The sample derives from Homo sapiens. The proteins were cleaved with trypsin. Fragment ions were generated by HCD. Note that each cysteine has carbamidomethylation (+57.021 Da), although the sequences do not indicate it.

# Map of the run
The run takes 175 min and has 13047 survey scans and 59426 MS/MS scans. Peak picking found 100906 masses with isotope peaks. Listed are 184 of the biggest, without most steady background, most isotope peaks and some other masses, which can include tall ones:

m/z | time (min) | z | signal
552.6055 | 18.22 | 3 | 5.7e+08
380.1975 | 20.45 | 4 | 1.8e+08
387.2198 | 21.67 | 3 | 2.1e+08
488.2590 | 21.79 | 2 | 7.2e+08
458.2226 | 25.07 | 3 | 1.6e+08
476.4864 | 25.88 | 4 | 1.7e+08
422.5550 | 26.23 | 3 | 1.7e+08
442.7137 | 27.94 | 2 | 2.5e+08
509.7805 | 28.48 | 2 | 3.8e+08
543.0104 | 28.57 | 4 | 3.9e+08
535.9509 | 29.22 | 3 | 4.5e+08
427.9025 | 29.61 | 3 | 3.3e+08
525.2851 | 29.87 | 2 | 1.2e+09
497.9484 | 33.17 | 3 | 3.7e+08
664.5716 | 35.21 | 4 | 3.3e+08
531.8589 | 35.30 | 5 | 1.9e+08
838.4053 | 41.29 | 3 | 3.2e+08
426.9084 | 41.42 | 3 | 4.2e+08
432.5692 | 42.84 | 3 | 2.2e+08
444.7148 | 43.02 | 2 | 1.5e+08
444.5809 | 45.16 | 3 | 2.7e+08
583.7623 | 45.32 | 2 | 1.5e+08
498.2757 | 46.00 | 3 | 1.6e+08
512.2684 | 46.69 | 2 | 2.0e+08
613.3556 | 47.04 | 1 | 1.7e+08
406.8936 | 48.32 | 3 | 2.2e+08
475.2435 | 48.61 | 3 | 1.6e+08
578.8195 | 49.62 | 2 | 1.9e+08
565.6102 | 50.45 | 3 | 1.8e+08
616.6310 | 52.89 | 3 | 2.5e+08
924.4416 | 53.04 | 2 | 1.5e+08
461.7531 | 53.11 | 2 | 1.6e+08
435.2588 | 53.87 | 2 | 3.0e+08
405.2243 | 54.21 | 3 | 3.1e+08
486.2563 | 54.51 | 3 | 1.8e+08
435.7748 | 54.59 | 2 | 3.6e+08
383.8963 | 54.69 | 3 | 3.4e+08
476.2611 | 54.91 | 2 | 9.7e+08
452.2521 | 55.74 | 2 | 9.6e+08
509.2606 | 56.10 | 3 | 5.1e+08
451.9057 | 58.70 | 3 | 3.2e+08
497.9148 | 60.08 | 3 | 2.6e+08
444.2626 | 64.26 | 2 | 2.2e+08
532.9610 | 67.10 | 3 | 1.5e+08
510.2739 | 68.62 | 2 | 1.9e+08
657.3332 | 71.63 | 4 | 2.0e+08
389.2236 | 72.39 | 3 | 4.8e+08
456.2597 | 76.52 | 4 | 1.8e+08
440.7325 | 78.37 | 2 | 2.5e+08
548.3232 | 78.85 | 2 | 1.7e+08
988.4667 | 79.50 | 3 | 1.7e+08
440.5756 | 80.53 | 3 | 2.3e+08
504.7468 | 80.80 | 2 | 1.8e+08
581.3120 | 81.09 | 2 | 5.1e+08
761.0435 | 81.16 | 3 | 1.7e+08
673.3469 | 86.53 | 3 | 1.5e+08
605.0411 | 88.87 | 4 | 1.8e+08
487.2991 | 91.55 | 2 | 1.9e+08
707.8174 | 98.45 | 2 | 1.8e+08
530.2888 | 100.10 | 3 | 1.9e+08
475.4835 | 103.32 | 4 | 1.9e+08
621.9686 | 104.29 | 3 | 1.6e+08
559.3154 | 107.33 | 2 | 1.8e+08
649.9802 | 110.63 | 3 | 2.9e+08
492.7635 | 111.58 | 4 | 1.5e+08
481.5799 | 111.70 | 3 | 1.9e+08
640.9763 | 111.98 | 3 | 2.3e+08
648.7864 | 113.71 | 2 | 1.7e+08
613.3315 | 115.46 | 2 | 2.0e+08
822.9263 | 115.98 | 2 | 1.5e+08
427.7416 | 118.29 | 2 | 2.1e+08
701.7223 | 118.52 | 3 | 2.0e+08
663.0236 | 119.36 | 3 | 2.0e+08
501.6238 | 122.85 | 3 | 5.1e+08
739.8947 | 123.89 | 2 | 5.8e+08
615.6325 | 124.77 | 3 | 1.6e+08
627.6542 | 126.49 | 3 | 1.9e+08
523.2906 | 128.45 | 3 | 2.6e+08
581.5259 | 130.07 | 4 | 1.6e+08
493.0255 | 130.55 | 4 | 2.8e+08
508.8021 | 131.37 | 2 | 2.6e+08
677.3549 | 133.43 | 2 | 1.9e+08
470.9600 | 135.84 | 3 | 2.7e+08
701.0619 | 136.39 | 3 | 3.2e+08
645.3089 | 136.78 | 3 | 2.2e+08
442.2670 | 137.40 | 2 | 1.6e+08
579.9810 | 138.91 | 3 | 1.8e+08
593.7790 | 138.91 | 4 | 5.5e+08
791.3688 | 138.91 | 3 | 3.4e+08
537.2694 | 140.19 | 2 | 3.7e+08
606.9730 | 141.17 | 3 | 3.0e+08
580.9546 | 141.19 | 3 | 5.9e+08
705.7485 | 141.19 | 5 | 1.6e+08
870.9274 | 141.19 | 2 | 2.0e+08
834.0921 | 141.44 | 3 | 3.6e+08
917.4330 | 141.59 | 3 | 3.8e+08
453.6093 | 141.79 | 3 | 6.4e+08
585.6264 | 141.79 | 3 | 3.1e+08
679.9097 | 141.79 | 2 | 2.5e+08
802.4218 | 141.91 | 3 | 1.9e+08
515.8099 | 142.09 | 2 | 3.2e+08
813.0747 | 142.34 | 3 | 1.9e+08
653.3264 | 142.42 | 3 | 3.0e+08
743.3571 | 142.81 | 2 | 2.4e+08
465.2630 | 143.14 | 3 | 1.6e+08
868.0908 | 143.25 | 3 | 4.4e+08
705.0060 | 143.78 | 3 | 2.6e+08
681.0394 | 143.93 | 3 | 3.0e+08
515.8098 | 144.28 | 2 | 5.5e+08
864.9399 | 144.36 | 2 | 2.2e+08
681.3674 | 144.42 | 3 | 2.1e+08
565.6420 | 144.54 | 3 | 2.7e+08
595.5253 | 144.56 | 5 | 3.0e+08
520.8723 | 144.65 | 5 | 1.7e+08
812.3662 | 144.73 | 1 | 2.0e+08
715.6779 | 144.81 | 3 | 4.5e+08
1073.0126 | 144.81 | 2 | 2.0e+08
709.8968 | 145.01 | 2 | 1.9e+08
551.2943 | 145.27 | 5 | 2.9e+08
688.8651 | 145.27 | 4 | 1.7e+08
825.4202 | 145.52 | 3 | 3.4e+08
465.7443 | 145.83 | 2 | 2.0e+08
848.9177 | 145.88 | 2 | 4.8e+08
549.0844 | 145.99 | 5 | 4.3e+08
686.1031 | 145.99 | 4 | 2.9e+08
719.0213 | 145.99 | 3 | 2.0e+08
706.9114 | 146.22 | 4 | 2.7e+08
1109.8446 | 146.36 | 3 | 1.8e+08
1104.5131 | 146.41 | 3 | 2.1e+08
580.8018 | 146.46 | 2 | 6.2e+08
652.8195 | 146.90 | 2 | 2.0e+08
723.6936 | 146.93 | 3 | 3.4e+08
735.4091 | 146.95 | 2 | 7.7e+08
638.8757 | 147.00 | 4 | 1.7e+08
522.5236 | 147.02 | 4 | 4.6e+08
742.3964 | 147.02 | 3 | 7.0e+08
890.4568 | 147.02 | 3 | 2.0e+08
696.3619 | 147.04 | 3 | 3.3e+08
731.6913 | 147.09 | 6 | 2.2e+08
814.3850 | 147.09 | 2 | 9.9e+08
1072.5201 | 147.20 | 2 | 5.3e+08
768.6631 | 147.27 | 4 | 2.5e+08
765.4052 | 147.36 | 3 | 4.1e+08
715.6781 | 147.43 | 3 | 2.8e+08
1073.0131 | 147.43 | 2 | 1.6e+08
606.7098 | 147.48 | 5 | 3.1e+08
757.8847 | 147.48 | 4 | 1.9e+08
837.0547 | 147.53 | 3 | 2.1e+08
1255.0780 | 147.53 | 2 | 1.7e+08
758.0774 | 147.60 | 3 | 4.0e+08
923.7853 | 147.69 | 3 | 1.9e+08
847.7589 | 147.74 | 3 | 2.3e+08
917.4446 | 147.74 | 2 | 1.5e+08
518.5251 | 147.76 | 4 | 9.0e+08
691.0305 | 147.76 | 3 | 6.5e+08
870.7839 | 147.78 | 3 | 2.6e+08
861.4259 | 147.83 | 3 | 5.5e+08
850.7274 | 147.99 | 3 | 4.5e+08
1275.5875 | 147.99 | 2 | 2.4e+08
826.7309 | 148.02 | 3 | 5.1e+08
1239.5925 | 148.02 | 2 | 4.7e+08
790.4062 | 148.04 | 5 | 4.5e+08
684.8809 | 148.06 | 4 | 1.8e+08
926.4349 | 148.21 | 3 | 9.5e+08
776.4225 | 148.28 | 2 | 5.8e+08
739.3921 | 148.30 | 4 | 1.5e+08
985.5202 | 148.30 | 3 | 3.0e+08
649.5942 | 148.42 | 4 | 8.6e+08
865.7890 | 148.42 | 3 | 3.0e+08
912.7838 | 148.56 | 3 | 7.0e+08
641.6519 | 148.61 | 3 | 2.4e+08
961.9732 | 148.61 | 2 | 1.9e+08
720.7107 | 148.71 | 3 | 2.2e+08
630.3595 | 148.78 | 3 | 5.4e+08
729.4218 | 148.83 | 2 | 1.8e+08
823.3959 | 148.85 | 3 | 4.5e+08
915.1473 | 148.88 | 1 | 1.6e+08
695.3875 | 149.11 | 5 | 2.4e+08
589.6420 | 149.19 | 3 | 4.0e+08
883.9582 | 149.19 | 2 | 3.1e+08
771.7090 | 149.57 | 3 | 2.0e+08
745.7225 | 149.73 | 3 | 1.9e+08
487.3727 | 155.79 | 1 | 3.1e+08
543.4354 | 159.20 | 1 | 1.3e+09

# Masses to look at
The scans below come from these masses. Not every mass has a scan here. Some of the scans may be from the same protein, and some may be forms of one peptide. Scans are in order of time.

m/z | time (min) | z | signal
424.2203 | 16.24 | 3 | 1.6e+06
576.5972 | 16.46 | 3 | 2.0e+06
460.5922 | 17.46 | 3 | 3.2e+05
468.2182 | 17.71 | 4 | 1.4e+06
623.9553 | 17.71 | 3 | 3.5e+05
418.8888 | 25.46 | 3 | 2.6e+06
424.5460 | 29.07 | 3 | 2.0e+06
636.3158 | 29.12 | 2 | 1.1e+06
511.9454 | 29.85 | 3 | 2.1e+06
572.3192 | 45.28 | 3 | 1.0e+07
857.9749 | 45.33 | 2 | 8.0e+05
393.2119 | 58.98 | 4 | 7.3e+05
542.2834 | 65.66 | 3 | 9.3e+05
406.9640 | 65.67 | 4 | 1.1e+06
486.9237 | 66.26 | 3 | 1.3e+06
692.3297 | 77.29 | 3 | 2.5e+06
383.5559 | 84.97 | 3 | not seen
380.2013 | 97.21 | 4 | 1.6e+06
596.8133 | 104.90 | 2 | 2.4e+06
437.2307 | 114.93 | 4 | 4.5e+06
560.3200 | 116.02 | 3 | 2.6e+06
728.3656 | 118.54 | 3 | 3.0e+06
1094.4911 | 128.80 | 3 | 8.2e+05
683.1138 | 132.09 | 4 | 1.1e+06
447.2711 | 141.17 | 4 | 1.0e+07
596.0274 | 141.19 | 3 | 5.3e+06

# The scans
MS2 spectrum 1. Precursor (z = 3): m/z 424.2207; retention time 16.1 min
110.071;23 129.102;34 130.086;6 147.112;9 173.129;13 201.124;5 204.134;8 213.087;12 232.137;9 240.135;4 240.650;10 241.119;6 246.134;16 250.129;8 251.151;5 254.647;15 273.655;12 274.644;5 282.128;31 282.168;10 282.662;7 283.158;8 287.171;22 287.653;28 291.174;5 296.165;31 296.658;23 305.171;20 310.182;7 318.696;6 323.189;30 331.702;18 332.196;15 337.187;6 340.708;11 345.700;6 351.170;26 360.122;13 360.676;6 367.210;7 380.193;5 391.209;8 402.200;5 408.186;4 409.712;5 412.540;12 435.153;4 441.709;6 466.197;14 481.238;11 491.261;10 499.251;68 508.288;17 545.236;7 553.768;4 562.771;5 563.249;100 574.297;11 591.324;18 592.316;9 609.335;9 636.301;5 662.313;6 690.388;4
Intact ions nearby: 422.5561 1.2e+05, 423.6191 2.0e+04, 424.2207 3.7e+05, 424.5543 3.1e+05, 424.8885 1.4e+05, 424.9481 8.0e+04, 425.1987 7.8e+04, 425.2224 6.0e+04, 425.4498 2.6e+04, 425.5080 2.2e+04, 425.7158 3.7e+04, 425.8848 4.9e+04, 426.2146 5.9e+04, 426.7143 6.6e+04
Top candidate: KEIHTVPDM(+15.99)GK
Confidence in the match: near certain
Annotation: immonium H 110.07, y1-H2O+ 129.10, y1-NH3+ 130.09, y1+ 147.11, TV-CO internal 173.13, TV internal 201.12, y2+ 204.13, PD internal 213.09, b2-H2O+ 240.14, b2-NH3+ 241.12, b4-NH3++ 246.13, y5-CH4SO++ 250.13, IH internal 251.15, b4++ 254.65, y5++ 282.13, y3-CH4SO+ 287.17, b5-H2O++ 296.17, b5-NH3++ 296.66, b5++ 305.17, b6-H2O++ 345.70, y3+ 351.17, PDM(+15.99) internal 360.12, EIH internal 380.19, y4-CH4SO+ 402.20, y8-H2O++ 441.71, y4+ 466.20, EIHT internal 481.24, b4-NH3+ 491.26, y5-CH4SO+ 499.25, b4+ 508.29, y5-H2O+ 545.24, b10-H2O++ 553.77, b10++ 562.77, y5+ 563.25, b5-H2O+ 591.32, b5+ 609.34, y6+ 662.31, b6-H2O+ 690.39

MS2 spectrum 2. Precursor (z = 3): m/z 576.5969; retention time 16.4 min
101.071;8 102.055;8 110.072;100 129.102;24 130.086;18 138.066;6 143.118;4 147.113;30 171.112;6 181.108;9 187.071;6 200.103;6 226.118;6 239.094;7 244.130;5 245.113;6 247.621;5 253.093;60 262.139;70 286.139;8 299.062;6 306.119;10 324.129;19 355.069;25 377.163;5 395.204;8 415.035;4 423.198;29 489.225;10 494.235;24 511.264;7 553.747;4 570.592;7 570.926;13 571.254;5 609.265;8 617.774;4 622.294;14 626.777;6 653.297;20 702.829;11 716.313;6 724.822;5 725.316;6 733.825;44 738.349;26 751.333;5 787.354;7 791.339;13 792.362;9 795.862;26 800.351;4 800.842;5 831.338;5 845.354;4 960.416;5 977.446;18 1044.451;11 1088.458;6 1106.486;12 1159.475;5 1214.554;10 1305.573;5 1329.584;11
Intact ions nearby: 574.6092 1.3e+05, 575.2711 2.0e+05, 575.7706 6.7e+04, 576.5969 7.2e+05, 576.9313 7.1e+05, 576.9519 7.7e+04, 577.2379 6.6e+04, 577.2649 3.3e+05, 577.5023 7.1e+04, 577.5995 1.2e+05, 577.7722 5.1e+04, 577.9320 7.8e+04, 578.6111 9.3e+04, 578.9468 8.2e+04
Top candidate: HDAVAQEGQCRVDDK
Confidence in the match: near certain
Annotation: immonium Q 101.07, immonium E 102.06, immonium H 110.07, y1-H2O+ 129.10, y1-NH3+ 130.09, AV-CO internal 143.12, y1+ 147.11, AV internal 171.11, DA internal 187.07, AQ internal 200.10, y2-H2O+ 244.13, y2-NH3+ 245.11, b5++ 247.62, b2+ 253.09, y2+ 262.14, DAV internal 286.14, b3-H2O+ 306.12, b3+ 324.13, y3+ 377.16, a4+ 395.20, b4+ 423.20, y8++ 489.23, b5+ 494.24, y9++ 553.75, precursor-H2O+++ 570.59, precursor-NH3+++ 570.93, y10-NH3++ 609.27, y10++ 617.77, b6+ 622.29, b11++ 626.78, y11++ 653.30, y12++ 702.83, b13-H2O++ 724.82, b13-NH3++ 725.32, b13++ 733.83, y13++ 738.35, b7+ 751.33, y14-NH3++ 787.35, b14++ 791.34, y6+ 792.36, y14++ 795.86, y8-NH3+ 960.42, y8+ 977.45, y9+ 1106.49, y11+ 1305.57

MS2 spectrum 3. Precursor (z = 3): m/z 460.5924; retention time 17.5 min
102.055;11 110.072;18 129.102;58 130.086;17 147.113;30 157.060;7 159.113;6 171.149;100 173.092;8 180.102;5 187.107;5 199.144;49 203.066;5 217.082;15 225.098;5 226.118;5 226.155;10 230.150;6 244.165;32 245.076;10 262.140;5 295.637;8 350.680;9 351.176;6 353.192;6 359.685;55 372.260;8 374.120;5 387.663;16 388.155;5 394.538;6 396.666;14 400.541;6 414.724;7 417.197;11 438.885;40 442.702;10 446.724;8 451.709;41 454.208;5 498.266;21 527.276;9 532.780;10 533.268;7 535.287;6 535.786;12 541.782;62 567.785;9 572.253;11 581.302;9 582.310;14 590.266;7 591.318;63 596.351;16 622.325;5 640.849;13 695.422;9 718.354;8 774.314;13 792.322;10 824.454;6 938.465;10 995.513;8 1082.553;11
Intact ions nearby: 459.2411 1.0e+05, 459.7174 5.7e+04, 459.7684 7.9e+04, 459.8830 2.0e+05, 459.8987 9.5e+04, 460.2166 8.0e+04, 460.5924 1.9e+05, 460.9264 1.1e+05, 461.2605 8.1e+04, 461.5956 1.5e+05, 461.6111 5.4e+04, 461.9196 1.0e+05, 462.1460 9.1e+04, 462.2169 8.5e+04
Top candidate: VVVSGNEVSHKPK
Confidence in the match: near certain
Annotation: immonium E 102.06, immonium H 110.07, y1-H2O+ 129.10, y1-NH3+ 130.09, y1+ 147.11, VS-CO internal 159.11, a2+ 171.15, VS internal 187.11, b2+ 199.14, SH internal 225.10, y2-H2O+ 226.16, y2+ 244.17, SHK internal 353.19, y3+ 372.26, y9++ 498.27, y10-H2O++ 532.78, y10-NH3++ 533.27, y10++ 541.78, y11-H2O++ 582.31, y11++ 591.32, y5+ 596.35, y12++ 640.85, y6+ 695.42, y7+ 824.45, y10+ 1082.55

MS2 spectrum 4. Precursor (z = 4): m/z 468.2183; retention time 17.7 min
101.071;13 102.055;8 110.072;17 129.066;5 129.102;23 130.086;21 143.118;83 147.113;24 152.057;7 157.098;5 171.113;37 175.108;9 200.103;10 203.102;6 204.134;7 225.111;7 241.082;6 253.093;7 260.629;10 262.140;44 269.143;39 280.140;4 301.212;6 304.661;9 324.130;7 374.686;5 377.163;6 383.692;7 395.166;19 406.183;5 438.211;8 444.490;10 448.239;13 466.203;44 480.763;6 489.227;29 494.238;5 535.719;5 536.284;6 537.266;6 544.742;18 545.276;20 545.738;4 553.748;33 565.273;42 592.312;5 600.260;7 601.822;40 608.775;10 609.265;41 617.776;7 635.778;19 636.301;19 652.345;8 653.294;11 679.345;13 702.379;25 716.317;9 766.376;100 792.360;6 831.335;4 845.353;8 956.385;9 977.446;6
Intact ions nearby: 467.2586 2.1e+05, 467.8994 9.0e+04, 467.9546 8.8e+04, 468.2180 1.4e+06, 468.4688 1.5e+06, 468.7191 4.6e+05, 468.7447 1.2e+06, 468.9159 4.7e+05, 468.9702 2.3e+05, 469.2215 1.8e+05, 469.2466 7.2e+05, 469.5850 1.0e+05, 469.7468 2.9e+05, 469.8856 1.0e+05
Relative to scan 2, this peptide measures about 142.08 Da heavier. The peaks in common include that scan's y2+, y3+, y6+, y8+, y8++, y9++, y10++ and y11++. Shifted by that mass: scan 2's b2+ to 395.17 (b4+ here), b3+ to 466.20 (b5+ here), b4+ to 565.27 (b6+ here), b5+ to 636.30 (b7+ here).
Top candidate: AAHDAVAQEGQCRVDDK
Confidence in the match: near certain
Annotation: immonium Q 101.07, immonium E 102.06, immonium H 110.07, y1-H2O+ 129.10, y1-NH3+ 130.09, y1+ 147.11, y2+ 262.14, b3+ 280.14, AHD internal 324.13, y3+ 377.16, b4+ 395.17, a5+ 438.21, b5+ 466.20, y8++ 489.23, y9-H2O++ 544.74, y9++ 553.75, b6+ 565.27, y10-H2O++ 608.78, y10-NH3++ 609.27, y10++ 617.78, b7+ 636.30, y11++ 653.29, y6+ 792.36, y8+ 977.45

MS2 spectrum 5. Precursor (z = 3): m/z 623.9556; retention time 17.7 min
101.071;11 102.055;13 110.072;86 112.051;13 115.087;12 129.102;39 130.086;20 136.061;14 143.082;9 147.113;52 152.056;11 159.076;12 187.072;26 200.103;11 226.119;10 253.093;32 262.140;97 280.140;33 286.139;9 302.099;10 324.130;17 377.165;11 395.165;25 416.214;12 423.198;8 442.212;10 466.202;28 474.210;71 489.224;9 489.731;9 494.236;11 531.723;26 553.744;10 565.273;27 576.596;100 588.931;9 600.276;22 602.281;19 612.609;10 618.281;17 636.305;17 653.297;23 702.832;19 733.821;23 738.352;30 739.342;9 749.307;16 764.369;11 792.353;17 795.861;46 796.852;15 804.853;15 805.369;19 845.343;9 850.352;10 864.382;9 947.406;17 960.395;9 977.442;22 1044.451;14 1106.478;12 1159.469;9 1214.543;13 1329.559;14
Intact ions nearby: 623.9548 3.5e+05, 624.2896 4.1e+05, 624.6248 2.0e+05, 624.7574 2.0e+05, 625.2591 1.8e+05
Same neutral mass as scan 4, at another charge and at about the same time. The peaks in common include that scan's y1+, y2+, y3+, y6+, y8+, y8++, y9++ and y11++.
Top candidate: AAHDAVAQEGQCRVDDK
Confidence in the match: near certain
Annotation: immonium Q 101.07, immonium E 102.06, immonium H 110.07, a2+ 115.09, y1-H2O+ 129.10, y1-NH3+ 130.09, b2+ 143.08, y1+ 147.11, DA-CO internal 159.08, DA internal 187.07, AQ internal 200.10, HD internal 253.09, y2+ 262.14, b3+ 280.14, DAV internal 286.14, AHD internal 324.13, y3+ 377.17, b4+ 395.17, HDAV internal 423.20, b5+ 466.20, y8++ 489.22, y8++ isotope 489.73, y9++ 553.74, b6+ 565.27, y15+++ 576.60, y16+++ 600.28, precursor-NH3+++ 618.28, b7+ 636.31, y11++ 653.30, y12++ 702.83, y13++ 738.35, b8+ 764.37, y6+ 792.35, y14++ 795.86, b15++ 804.85, y15++ 864.38, y8+ 977.44, y9+ 1106.48

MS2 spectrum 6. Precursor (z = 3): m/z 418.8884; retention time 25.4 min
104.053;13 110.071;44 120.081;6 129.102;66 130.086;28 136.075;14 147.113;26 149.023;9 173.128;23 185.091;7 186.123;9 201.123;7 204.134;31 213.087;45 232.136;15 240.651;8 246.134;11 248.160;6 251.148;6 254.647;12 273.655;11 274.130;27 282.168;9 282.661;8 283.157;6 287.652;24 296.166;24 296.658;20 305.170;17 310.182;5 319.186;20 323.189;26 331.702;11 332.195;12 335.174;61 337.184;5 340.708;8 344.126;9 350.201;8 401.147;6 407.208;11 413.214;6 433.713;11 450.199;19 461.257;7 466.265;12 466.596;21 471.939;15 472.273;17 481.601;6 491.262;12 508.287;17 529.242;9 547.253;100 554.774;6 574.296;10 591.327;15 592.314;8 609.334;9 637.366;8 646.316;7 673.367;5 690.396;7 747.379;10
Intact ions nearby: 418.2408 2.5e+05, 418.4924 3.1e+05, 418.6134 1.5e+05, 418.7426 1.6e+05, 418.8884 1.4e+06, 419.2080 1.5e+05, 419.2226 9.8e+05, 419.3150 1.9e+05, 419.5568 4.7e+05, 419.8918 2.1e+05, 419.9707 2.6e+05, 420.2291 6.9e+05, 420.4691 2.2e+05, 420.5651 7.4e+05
Compared with scan 1, this peptide measures about 16.00 Da lighter. The peaks in common include scan 1's b4+, b4++, b5+, b5++, y1+ and y2+. Moved by the same mass, divided by the ion's charge: that scan's b10++ to 554.77, y3+ to 335.17, y4+ to 450.20, y5+ to 547.25, y5++ to 274.13.
Top candidate: KEIHTVPDMGK
Confidence in the match: near certain
Annotation: immonium M 104.05, immonium H 110.07, y1-H2O+ 129.10, y1-NH3+ 130.09, y1+ 147.11, TV-CO internal 173.13, PD-CO internal 185.09, y2-H2O+ 186.12, TV internal 201.12, y2+ 204.13, PD internal 213.09, b4-NH3++ 246.13, IH internal 251.15, b4++ 254.65, y5++ 274.13, b5-H2O++ 296.17, b5-NH3++ 296.66, b5++ 305.17, y3+ 335.17, PDM internal 344.13, PDMG internal 401.15, precursor-NH3+++ 413.21, y8-H2O++ 433.71, y4+ 450.20, b4-NH3+ 491.26, b4+ 508.29, y5-H2O+ 529.24, y5+ 547.25, b10++ 554.77, b5-H2O+ 591.33, b5+ 609.33, y6+ 646.32, b6-H2O+ 690.40

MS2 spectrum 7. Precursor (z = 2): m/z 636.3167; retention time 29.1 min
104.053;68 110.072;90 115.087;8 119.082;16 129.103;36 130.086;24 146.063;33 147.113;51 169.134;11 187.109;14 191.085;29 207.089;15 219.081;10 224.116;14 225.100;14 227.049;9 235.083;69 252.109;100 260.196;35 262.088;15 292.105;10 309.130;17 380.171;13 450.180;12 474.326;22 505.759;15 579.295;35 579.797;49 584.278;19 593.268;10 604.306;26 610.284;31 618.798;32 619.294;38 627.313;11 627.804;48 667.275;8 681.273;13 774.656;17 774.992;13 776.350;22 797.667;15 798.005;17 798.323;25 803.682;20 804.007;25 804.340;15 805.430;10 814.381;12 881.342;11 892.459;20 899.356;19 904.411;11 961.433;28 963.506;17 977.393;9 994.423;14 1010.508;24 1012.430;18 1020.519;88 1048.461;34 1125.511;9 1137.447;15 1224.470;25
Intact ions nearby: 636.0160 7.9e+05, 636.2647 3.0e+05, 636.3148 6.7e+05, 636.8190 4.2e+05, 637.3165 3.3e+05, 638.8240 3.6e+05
Top candidate: NHGASSEDTLLK
Confidence in the match: near certain
Annotation: immonium H 110.07, y1-H2O+ 129.10, y1-NH3+ 130.09, y1+ 147.11, a2+ 224.12, b2-NH3+ 235.08, b2+ 252.11, y2+ 260.20, b3-NH3+ 292.11, b3+ 309.13, b4+ 380.17, b9++ 450.18, y4+ 474.33, y11++ 579.30, y11++ isotope 579.80, precursor-H2O++ 627.31, precursor-NH3++ 627.80, y7+ 805.43, b9-H2O+ 881.34, y8+ 892.46, b9+ 899.36, y9+ 963.51, b10-H2O+ 994.42, b10+ 1012.43, y10+ 1020.52, b11+ 1125.51

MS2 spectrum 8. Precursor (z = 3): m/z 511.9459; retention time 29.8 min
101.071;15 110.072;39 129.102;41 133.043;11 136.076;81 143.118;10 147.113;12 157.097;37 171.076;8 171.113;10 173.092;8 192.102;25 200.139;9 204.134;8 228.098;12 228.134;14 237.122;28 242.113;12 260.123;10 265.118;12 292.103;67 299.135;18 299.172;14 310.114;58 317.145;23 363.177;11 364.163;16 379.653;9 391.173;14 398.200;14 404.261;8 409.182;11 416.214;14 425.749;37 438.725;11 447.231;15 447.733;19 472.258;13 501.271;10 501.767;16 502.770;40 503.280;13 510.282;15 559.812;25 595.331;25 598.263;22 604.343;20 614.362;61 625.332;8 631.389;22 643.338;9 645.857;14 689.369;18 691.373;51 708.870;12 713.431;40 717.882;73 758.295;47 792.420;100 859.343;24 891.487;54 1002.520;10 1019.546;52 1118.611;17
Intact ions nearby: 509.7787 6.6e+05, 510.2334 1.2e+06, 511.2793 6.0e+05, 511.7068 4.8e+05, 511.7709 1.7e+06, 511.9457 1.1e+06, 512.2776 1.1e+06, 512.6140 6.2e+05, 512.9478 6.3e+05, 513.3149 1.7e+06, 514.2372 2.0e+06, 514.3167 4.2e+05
Top candidate: VGSTAVQVTSAERTK
Confidence in the match: near certain
Annotation: immonium Q 101.07, a2+ 129.10, AV-CO internal 143.12, y1+ 147.11, b2+ 157.10, AV internal 171.11, TA internal 173.09, VQ-CO internal 200.14, VQ internal 228.13, STA-H2O internal 242.11, STA internal 260.12, AVQ internal 299.17, GSTA internal 317.15, b5-H2O+ 398.20, y3+ 404.26, b5+ 416.21, y9-H2O++ 501.27, y9-NH3++ 501.77, y9++ 510.28, y10++ 559.81, y11++ 595.33, y5+ 604.34, b7-H2O+ 625.33, b7+ 643.34, y12++ 645.86, y13++ 689.37, y6+ 691.37, y14-H2O++ 708.87, y14++ 717.88, y7+ 792.42, y8+ 891.49, y9-NH3+ 1002.52, y9+ 1019.55, y10+ 1118.61

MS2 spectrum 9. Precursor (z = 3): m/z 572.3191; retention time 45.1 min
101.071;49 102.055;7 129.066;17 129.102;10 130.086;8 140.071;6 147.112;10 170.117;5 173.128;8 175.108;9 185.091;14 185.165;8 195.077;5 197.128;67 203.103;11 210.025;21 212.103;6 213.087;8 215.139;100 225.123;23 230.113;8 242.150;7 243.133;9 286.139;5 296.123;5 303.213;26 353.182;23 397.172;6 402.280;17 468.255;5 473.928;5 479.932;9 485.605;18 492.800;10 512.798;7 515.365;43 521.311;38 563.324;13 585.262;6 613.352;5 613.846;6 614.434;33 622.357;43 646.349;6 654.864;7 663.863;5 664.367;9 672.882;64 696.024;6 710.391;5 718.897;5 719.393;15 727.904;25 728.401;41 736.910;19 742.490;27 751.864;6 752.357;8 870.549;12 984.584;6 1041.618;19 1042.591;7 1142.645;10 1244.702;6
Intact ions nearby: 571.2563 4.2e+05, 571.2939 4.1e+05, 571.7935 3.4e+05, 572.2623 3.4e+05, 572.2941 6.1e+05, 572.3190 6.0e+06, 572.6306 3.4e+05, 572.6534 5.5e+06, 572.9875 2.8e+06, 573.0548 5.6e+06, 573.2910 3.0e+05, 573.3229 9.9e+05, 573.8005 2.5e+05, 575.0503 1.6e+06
Top candidate: EIQTTTGNQQVLVRK
Confidence in the match: near certain
Annotation: immonium Q 101.07, a1+ 102.06, y1-H2O+ 129.10, y1-NH3+ 130.09, y1+ 147.11, TT-CO internal 175.11, TT-H2O internal 185.09, TT internal 203.10, QT-H2O internal 212.10, a2+ 215.14, b2-H2O+ 225.12, QT internal 230.11, IQ internal 242.15, b2+ 243.13, y2+ 303.21, b3-H2O+ 353.18, y3+ 402.28, y8++ 492.80, y9-NH3++ 512.80, y4+ 515.37, y9++ 521.31, y10-NH3++ 563.32, y11-H2O++ 613.35, y11-NH3++ 613.85, y5+ 614.43, y11++ 622.36, y12-NH3++ 664.37, y12++ 672.88, y13-H2O++ 727.90, y13-NH3++ 728.40, y13++ 736.91, y6+ 742.49, y7+ 870.55, y8+ 984.58, y9+ 1041.62

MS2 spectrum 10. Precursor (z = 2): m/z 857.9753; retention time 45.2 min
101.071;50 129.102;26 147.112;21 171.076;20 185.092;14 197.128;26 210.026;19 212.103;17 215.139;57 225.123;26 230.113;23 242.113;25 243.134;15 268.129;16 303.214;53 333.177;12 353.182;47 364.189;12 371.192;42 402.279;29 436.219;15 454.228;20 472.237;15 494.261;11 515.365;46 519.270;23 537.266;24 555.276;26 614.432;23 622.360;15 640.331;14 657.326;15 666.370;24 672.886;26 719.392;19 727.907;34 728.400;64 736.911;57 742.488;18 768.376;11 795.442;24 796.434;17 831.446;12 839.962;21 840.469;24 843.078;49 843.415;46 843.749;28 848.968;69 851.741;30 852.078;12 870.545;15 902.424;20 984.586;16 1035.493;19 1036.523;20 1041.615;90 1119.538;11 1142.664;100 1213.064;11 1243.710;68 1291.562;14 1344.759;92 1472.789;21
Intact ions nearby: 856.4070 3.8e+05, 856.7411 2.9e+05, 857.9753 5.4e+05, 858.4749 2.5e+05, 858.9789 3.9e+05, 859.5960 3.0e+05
The same neutral mass as scan 9, at another charge and at about the same time. Recurring here: that scan's y5+, y6+, y7+, y8+, y9+, y11++, y12++ and y13++.
Top candidate: EIQTTTGNQQVLVRK
Confidence in the match: near certain
Annotation: immonium Q 101.07, y1-H2O+ 129.10, y1+ 147.11, QT-H2O internal 212.10, a2+ 215.14, b2-H2O+ 225.12, QT internal 230.11, b2+ 243.13, y2+ 303.21, b3-H2O+ 353.18, b3+ 371.19, y3+ 402.28, b4-H2O+ 454.23, b4+ 472.24, y4+ 515.37, b5-H2O+ 555.28, y5+ 614.43, y11++ 622.36, y12++ 672.89, y13-H2O++ 727.91, y13-NH3++ 728.40, y13++ 736.91, y6+ 742.49, precursor-H2O++ 848.97, y7+ 870.55, y8+ 984.59, y9+ 1041.62, y10+ 1142.66, y11+ 1243.71, y12+ 1344.76

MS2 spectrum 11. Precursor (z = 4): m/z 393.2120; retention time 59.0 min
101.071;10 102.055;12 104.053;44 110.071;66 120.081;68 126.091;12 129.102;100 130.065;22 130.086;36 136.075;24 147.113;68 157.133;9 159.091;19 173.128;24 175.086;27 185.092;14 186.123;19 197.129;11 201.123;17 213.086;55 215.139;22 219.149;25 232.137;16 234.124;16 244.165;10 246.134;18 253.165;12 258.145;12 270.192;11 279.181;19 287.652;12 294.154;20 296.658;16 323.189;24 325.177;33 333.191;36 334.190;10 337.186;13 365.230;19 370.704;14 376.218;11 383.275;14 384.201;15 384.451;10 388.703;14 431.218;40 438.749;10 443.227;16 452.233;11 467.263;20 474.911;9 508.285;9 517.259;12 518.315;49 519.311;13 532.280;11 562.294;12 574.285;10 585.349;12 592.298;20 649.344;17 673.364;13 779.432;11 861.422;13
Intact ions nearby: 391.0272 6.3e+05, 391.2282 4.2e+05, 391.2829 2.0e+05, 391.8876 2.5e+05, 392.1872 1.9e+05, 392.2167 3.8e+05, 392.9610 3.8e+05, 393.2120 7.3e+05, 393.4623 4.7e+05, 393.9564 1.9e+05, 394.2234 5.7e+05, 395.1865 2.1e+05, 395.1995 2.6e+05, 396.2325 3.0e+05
Top candidate: KEIHTVPDMGKWK at M+1
Confidence in the match: near certain
Annotation: immonium E 102.06, immonium M 104.05, immonium H 110.07, y1-H2O+ 129.10, y1-NH3+ 130.09, y1+ 147.11, immonium W 159.09, b4-NH3++ 246.13, b2+ 258.15, b5-NH3++ 296.66, y5++ 325.18, y2+ 333.19, precursor-NH3++++ 388.70, y7++ 431.22, b8-NH3++ 452.23, b12+++ 474.91, b4+ 508.29, b9-H2O++ 517.26, y5+ 649.34, y7+ 861.42

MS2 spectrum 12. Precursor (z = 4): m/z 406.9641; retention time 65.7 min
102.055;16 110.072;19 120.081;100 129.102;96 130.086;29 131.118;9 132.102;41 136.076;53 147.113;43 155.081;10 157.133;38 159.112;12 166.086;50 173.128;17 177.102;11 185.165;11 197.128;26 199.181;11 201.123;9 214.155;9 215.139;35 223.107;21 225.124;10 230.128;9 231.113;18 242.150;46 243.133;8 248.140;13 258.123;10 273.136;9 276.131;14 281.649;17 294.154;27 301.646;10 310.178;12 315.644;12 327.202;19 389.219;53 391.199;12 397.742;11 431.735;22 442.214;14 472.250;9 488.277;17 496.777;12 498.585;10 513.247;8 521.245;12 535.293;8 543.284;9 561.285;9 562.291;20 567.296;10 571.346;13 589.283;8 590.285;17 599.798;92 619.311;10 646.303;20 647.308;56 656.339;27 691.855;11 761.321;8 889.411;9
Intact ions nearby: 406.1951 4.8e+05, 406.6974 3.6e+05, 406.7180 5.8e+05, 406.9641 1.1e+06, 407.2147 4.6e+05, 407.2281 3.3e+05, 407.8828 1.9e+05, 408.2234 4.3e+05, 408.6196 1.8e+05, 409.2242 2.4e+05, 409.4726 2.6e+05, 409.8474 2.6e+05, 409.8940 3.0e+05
Top candidate: LEAISRLCEDKYK
Confidence in the match: near certain
Annotation: immonium E 102.06, y1-H2O+ 129.10, y1-NH3+ 130.09, immonium Y 136.08, y1+ 147.11, a2+ 215.14, b2-H2O+ 225.12, b2+ 243.13, y2+ 310.18, b8++ 472.25, y4-H2O+ 535.29, y9++ 599.80, y10++ 656.34, y11++ 691.86

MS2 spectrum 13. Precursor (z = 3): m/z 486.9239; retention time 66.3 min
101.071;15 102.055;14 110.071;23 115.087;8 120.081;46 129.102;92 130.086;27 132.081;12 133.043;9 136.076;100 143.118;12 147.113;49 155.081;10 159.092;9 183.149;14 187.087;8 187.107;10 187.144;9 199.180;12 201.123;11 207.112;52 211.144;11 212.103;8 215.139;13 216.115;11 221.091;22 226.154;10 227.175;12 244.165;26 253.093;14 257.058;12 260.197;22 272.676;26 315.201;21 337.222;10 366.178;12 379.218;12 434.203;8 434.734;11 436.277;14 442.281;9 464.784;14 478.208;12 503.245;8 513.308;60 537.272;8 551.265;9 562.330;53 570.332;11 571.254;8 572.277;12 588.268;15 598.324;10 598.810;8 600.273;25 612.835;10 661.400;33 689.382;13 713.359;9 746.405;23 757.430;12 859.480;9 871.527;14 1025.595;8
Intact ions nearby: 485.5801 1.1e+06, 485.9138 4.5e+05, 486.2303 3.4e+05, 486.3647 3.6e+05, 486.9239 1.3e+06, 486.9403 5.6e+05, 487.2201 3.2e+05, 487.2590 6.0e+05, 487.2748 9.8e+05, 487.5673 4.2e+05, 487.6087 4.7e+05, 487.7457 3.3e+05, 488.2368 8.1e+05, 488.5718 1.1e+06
Top candidate: SFDHLISDTKAPK
Confidence in the match: near certain
Annotation: immonium H 110.07, immonium F 120.08, y1-H2O+ 129.10, y1-NH3+ 130.09, y1+ 147.11, a2+ 207.11, y2-H2O+ 226.15, y2+ 244.17, y5++ 272.68, y3+ 315.20, DHL internal 366.18, a5+ 572.28, b5+ 600.27, y11++ 612.84, b6+ 713.36, y7+ 746.41, y8+ 859.48

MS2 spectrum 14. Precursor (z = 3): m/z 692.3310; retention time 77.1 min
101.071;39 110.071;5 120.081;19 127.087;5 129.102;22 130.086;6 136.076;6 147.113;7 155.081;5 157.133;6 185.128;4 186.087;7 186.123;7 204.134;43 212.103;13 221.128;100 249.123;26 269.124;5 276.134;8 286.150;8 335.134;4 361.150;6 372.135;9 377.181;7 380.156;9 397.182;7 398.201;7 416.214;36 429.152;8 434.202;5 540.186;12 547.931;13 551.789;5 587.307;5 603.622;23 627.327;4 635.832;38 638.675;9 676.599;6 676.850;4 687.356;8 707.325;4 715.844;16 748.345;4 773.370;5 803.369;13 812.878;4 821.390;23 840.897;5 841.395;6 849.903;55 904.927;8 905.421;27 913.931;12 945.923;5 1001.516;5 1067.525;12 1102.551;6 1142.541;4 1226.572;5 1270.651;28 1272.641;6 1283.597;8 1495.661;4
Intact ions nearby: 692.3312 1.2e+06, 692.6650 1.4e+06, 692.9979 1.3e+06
Top candidate: TFQGPNCPATCGRVLPDGK
Confidence in the match: near certain
Annotation: immonium Q 101.07, immonium F 120.08, GP-CO internal 127.09, y1-H2O+ 129.10, y1-NH3+ 130.09, y1+ 147.11, GP internal 155.08, QG internal 186.09, y2-H2O+ 186.12, y2+ 204.13, PN internal 212.10, a2+ 221.13, b2+ 249.12, GPN internal 269.12, FQ internal 276.13, PNC internal 372.14, b3+ 377.18, QGPN internal 397.18, y4-H2O+ 398.20, y4+ 416.21, GPNC internal 429.15, b4+ 434.20, y10++ 551.79, y11++ 587.31, y12++ 635.83, y13-NH3++ 707.33, y13++ 715.84, y15-NH3++ 812.88, y15++ 821.39, y16-H2O++ 840.90, y16-NH3++ 841.40, y16++ 849.90, y17-H2O++ 904.93, y17-NH3++ 905.42, y17++ 913.93, y9+ 1001.52, y10+ 1102.55, y12+ 1270.65

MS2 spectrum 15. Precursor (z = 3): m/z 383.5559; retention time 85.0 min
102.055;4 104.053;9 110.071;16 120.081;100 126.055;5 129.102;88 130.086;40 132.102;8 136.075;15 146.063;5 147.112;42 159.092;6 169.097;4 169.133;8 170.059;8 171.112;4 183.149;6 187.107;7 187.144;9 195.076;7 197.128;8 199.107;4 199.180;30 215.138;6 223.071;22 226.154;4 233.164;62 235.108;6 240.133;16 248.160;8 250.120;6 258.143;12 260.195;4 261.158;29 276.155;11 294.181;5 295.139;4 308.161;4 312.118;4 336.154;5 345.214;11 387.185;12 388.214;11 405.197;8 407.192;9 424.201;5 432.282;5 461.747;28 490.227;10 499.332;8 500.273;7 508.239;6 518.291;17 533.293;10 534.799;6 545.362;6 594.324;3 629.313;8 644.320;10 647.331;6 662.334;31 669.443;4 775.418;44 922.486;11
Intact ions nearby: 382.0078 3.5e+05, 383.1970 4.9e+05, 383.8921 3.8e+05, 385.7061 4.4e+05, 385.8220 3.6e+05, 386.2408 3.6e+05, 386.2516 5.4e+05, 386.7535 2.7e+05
Top candidate: ILFLEKEEK
Confidence in the match: near certain
Annotation: immonium E 102.06, immonium F 120.08, y1-H2O+ 129.10, y1-NH3+ 130.09, y1+ 147.11, a2+ 199.18, LF-CO internal 233.16, y2-H2O+ 258.14, LF internal 261.16, y2+ 276.16, y3-H2O+ 387.19, y6++ 388.21, y3+ 405.20, y7++ 461.75, LEKE internal 500.27, y8++ 518.29, y4+ 533.29, y5-H2O+ 644.32, y5+ 662.33, y6+ 775.42, y7+ 922.49

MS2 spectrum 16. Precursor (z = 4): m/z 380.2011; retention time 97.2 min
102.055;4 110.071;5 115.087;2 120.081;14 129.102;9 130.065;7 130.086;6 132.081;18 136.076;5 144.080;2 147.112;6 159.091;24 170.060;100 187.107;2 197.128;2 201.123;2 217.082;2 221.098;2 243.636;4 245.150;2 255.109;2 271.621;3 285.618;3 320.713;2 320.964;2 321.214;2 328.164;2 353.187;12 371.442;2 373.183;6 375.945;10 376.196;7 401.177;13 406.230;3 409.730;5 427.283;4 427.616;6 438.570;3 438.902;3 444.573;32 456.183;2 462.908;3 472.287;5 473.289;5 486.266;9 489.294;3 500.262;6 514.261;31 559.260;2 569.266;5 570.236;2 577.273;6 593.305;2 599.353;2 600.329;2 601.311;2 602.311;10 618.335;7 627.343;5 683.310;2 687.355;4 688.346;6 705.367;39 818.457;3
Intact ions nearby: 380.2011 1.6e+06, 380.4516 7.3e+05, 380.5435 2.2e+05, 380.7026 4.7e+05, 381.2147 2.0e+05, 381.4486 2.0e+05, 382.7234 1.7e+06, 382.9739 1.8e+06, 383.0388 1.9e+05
Top candidate: WDRELISERWK
Confidence in the match: near certain
Annotation: immonium E 102.06, y1-H2O+ 129.10, y1-NH3+ 130.09, y1+ 147.11, immonium W 159.09, b3-NH3++ 221.10, y3++ 245.15, b4-NH3++ 285.62, y5++ 353.19, SER internal 373.18, precursor-NH3++++ 375.95, precursor-NH3++++ isotope 376.20, DRE internal 401.18, y9+++ 406.23, y6++ 409.73, y10+++ 444.57, ISER internal 486.27, y3+ 489.29, DREL internal 514.26, SERW internal 559.26, b4-NH3+ 570.24, b9++ 593.31, y4-H2O+ 600.33, y4-NH3+ 601.31, y4+ 618.34, b5-NH3+ 683.31, y5-H2O+ 687.36, y5-NH3+ 688.35, y5+ 705.37, y6+ 818.46

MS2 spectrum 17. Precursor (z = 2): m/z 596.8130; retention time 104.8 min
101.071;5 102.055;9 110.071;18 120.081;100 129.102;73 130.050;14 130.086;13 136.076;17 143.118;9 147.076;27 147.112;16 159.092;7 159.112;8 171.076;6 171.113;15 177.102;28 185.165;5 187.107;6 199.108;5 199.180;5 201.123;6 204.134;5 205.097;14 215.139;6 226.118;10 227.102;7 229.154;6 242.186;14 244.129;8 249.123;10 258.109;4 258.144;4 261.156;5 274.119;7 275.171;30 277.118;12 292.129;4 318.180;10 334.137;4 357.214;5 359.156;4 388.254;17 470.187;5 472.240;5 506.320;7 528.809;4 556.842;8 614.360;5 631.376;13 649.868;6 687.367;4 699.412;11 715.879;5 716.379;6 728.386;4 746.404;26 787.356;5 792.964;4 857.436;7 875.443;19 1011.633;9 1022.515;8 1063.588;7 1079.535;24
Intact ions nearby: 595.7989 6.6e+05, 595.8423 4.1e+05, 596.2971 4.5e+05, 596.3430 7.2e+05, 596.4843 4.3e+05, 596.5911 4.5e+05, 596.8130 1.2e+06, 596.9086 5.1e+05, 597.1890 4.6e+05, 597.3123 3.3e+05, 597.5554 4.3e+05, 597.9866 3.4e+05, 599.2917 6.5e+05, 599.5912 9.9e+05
Top candidate: LGFEDGSVLKQ
Confidence in the match: near certain
Annotation: immonium Q 101.07, immonium E 102.06, immonium F 120.08, y1-NH3+ 130.05, a2+ 143.12, y1+ 147.08, SV-CO internal 159.11, b2+ 171.11, GF-CO internal 177.10, SV internal 187.11, GF internal 205.10, GSV-H2O internal 226.12, LK internal 242.19, GSV internal 244.13, FE-CO internal 249.12, y2-NH3+ 258.14, y2+ 275.17, FE internal 277.12, b3+ 318.18, GFE internal 334.14, GSVL internal 357.21, DGSV internal 359.16, y3+ 388.25, y6+ 631.38, y7-H2O+ 728.39, y7+ 746.40, b8-H2O+ 787.36, y8-H2O+ 857.44, y8+ 875.44, y9+ 1022.52, y10+ 1079.54

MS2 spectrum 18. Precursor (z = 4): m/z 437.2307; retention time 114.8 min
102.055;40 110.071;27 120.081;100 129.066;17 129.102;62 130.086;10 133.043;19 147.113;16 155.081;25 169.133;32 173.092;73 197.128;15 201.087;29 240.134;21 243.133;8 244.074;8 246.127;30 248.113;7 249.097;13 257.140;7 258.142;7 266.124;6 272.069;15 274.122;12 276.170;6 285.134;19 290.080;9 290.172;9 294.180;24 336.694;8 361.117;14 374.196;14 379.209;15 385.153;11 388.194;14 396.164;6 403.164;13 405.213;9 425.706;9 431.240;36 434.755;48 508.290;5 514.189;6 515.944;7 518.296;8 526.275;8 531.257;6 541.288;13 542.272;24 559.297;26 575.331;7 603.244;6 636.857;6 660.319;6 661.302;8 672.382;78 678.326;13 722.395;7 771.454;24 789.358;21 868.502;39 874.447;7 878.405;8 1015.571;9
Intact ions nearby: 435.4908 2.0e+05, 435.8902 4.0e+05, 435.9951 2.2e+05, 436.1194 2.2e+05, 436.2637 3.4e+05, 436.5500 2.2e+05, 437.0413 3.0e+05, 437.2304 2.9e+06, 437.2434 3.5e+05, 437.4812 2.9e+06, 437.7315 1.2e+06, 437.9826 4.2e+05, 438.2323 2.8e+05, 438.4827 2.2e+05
Top candidate: AECLEKFPVIQHFK
Confidence in the match: near certain
Annotation: immonium E 102.06, immonium H 110.07, immonium F 120.08, y1-H2O+ 129.10, y1-NH3+ 130.09, immonium C(cam) 133.04, y1+ 147.11, PV-CO internal 169.13, a2+ 173.09, PV internal 197.13, b2+ 201.09, EK-H2O internal 240.13, LE internal 243.13, CL-CO internal 246.13, HF-CO internal 257.14, EK internal 258.14, QH internal 266.12, EC-H2O internal 272.07, CL internal 274.12, y2-H2O+ 276.17, HF internal 285.13, EC internal 290.08, y7+++ 290.17, y2+ 294.18, y5++ 336.69, b3+ 361.12, IQH internal 379.21, ECL-H2O internal 385.15, ECL internal 403.16, EKF internal 405.21, y3+ 431.24, y7++ 434.76, y8++ 508.29, y12+++ 515.94, LEKF internal 518.30, IQHF internal 526.28, CLEK internal 531.26, y4-H2O+ 541.29, y4-NH3+ 542.27, y4+ 559.30, PVIQH internal 575.33, b5+ 603.24, y10++ 636.86, y5+ 672.38, PVIQHF internal 722.40, y6+ 771.45, y7+ 868.50, b7+ 878.41, y8+ 1015.57

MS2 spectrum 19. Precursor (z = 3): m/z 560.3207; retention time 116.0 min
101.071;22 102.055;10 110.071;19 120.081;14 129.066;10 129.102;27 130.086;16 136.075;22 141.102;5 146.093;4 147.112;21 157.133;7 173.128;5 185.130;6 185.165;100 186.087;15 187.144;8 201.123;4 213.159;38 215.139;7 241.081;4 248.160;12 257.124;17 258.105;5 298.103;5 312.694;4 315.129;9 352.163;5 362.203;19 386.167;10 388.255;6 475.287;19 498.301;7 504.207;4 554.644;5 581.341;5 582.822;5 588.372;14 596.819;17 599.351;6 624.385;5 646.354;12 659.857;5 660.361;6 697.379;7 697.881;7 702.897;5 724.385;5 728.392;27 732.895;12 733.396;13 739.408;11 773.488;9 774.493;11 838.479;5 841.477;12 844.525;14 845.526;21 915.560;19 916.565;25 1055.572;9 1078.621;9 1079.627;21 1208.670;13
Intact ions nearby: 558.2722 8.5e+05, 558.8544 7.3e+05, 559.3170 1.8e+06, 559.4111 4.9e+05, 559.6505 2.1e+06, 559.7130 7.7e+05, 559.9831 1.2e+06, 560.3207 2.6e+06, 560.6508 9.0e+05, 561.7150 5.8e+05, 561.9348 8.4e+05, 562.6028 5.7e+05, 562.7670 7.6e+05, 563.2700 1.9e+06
Top candidate: RVLETELVDHVLQK
Confidence in the match: near certain
Annotation: immonium Q 101.07, immonium E 102.06, immonium H 110.07, b2-NH3++ 120.08, y1-H2O+ 129.10, y1-NH3+ 130.09, y1+ 147.11, y5++ 312.69, VDH internal 352.16, y3+ 388.26, b4+ 498.30, precursor-NH3+++ 554.64, b5-H2O+ 581.34, y10-NH3++ 582.82, b10++ 596.82, b5+ 599.35, y5+ 624.39, b11++ 646.35, b12++ 702.90, b6+ 728.39, y6+ 739.41, y7+ 838.48, b7+ 841.48, b9+ 1055.57

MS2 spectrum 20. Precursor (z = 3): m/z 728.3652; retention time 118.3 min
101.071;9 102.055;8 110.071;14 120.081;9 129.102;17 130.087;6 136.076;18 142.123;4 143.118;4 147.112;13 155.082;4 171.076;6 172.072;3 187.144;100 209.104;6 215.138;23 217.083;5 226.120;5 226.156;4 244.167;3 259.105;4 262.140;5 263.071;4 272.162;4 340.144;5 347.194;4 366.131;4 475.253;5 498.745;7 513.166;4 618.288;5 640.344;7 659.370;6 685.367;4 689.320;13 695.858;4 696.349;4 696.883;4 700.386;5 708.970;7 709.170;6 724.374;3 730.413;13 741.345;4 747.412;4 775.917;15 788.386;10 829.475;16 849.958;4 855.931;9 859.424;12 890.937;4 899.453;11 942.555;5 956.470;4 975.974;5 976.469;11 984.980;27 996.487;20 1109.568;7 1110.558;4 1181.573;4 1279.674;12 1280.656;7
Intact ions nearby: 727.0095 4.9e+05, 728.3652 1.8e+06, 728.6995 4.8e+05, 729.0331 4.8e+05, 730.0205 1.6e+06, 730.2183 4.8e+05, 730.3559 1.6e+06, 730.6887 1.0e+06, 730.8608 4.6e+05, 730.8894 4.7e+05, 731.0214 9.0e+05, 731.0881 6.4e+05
Top candidate: TIGNSCGTIGLIHAVANNQDK
Confidence in the match: near certain
Annotation: immonium Q 101.07, immonium H 110.07, y1-H2O+ 129.10, y1-NH3+ 130.09, y1+ 147.11, GN internal 172.07, a2+ 187.14, HA internal 209.10, b2+ 215.14, a3+ 244.17, GNS internal 259.11, y2+ 262.14, b3+ 272.16, y9++ 498.75, y5+ 618.29, y12++ 640.34, y6+ 689.32, y13++ 696.88, y14++ 747.41, y15++ 775.92, y7+ 788.39, y16++ 855.93, y8+ 859.42, y17-NH3++ 890.94, y17++ 899.45, y18++ 956.47, y19-H2O++ 975.97, y19-NH3++ 976.47, y19++ 984.98, y9+ 996.49, y10+ 1109.57, y12+ 1279.67

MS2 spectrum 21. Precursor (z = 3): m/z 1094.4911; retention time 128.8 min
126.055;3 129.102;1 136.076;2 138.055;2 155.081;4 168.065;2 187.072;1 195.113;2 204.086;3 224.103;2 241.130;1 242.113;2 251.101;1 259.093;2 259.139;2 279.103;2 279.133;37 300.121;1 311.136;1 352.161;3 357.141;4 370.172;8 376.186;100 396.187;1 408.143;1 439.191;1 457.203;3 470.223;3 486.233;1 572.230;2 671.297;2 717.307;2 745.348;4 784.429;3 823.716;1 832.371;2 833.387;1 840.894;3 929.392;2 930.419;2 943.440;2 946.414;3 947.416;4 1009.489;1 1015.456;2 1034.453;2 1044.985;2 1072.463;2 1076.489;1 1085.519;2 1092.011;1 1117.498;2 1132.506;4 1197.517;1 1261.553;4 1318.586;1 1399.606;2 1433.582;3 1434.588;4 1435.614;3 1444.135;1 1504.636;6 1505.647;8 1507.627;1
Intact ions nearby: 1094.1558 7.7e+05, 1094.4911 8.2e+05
Top candidate: none found

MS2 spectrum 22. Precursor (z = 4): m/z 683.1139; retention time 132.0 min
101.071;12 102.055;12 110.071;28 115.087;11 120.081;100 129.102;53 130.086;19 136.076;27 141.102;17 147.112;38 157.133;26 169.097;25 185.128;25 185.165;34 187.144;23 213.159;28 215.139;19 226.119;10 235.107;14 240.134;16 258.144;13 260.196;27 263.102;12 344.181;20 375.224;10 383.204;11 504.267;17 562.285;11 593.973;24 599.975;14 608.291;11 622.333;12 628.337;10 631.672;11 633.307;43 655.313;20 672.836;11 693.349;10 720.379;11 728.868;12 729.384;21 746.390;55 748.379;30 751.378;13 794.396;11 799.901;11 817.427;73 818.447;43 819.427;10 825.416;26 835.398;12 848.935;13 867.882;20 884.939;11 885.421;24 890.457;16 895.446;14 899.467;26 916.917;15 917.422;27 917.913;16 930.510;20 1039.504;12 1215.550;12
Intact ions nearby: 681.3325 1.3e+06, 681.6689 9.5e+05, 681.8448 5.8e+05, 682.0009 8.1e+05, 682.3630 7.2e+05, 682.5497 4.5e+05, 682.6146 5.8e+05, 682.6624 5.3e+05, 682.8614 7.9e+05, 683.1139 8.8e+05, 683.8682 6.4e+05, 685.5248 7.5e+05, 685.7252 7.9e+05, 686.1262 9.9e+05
Top candidate: LAEHIEHEQQKLPAATLALEEDLK at M+3
Confidence in the match: likely
Next best: LAEHIEHEQQ(+0.98)KLPAATLALEEDLK at M+2 (long shot); LAEHIEHEQ(+0.98)QKLPAATLALEEDLK at M+2 (long shot)
A deamidated peptide is hard to tell from a heavier isotope of the unmodified one.
Annotation for the leading candidate: immonium Q 101.07, immonium E 102.06, immonium H 110.07, y1-H2O+ 129.10, y1-NH3+ 130.09, y1+ 147.11, a2+ 157.13, b2+ 185.13, b4++ 226.12, PAA internal 240.13, y2+ 260.20, y3+ 375.22, y4+ 504.27, b10++ 608.29, y5+ 633.31, b6+ 693.35, y6+ 746.39, y7+ 817.43, b16-NH3++ 890.46, y8+ 930.51

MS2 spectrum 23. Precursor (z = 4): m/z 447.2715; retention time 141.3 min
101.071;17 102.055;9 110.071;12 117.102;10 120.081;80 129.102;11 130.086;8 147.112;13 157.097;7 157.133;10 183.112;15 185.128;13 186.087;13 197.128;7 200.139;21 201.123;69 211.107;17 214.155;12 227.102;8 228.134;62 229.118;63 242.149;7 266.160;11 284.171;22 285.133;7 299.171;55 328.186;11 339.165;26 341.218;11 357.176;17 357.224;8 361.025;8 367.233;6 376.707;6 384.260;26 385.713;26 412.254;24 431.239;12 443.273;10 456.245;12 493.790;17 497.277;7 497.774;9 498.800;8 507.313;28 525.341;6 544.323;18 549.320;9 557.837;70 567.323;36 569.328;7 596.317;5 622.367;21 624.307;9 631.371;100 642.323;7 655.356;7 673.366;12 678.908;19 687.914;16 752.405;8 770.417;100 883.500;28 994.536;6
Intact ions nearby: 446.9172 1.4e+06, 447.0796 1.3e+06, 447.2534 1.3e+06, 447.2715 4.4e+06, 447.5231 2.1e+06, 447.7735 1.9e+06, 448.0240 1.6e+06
Top candidate: LANILFTQELARRLK
Confidence in the match: near certain
Annotation: immonium Q 101.07, immonium E 102.06, immonium F 120.08, y1-H2O+ 129.10, y1-NH3+ 130.09, y1+ 147.11, a2+ 157.13, b2+ 185.13, y3-NH3++ 200.14, b3+ 299.17, NIL internal 341.22, a4+ 384.26, b4+ 412.25, y8-NH3++ 498.80, y8++ 507.31, b5+ 525.34, y9-NH3++ 549.32, y9++ 557.84, y10-H2O++ 622.37, y10++ 631.37, y11-H2O++ 678.91, y11++ 687.91, b8-H2O+ 883.50

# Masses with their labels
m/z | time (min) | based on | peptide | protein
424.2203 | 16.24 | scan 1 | KEIHTVPDM(+15.99)GK | PTPA
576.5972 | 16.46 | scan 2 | HDAVAQEGQCRVDDK | UCHL1
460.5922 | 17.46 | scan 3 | VVVSGNEVSHKPK | RTN4IP1
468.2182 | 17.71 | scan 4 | AAHDAVAQEGQCRVDDK | UCHL1
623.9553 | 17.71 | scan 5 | AAHDAVAQEGQCRVDDK | UCHL1
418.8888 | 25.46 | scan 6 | KEIHTVPDMGK | PTPA
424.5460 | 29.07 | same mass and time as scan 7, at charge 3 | NHGASSEDTLLK | UCHL1
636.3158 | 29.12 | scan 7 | NHGASSEDTLLK | UCHL1
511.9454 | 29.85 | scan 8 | VGSTAVQVTSAERTK | NF1
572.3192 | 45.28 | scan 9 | EIQTTTGNQQVLVRK | RDH11
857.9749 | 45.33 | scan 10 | EIQTTTGNQQVLVRK | RDH11
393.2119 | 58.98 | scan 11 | KEIHTVPDMGKWK at M+1 | PTPA
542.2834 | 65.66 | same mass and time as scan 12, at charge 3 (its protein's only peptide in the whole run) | LEAISRLCEDKYK | CCNY (rests on one peptide)
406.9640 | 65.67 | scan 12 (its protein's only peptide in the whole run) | LEAISRLCEDKYK | CCNY (rests on one peptide)
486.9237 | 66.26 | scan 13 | SFDHLISDTKAPK | NF1
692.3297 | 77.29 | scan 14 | TFQGPNCPATCGRVLPDGK | AAMP
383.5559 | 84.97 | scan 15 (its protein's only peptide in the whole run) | ILFLEKEEK | APBB1IP (rests on one peptide)
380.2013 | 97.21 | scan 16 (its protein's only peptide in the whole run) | WDRELISERWK | HPX (rests on one peptide)
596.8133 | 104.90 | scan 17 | LGFEDGSVLKQ | UCHL1
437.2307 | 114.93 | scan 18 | AECLEKFPVIQHFK | PTPA
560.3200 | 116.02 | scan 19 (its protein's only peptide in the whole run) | RVLETELVDHVLQK | EIF2AK4 (rests on one peptide)
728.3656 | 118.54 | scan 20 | TIGNSCGTIGLIHAVANNQDK | UCHL1
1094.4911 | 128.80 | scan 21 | no label | -
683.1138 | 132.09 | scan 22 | LAEHIEHEQQKLPAATLALEEDLK at M+3 (uncertain) | NF1
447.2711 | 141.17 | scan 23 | LANILFTQELARRLK | RDH11
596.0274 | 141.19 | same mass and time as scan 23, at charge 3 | LANILFTQELARRLK | RDH11

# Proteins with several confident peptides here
- Scans 1, 6, 11 and 18: 3 peptides of Serine/threonine-protein phosphatase 2A activator (PTPA, Q15257). These scans cover residues 28-40 and 332-345 of its 358 residues.
- Scans 2, 4, 5, 7, 17 and 20: 5 peptides of Ubiquitin carboxyl-terminal hydrolase isozyme L1 (UCHL1, P09936). These scans cover residues 85-116, 141-157 and 184-195 of its 223 residues.
- Scans 8, 13 and 22: 3 peptides of Neurofibromin (NF1, P21359). These scans cover residues 1715-1738, 1757-1771 and 2543-2555 of its 2839 residues.
- Scans 9, 10 and 23: 2 peptides of Retinol dehydrogenase 11 (RDH11, Q8TC12). These scans cover residues 84-98 and 207-221 of its 318 residues.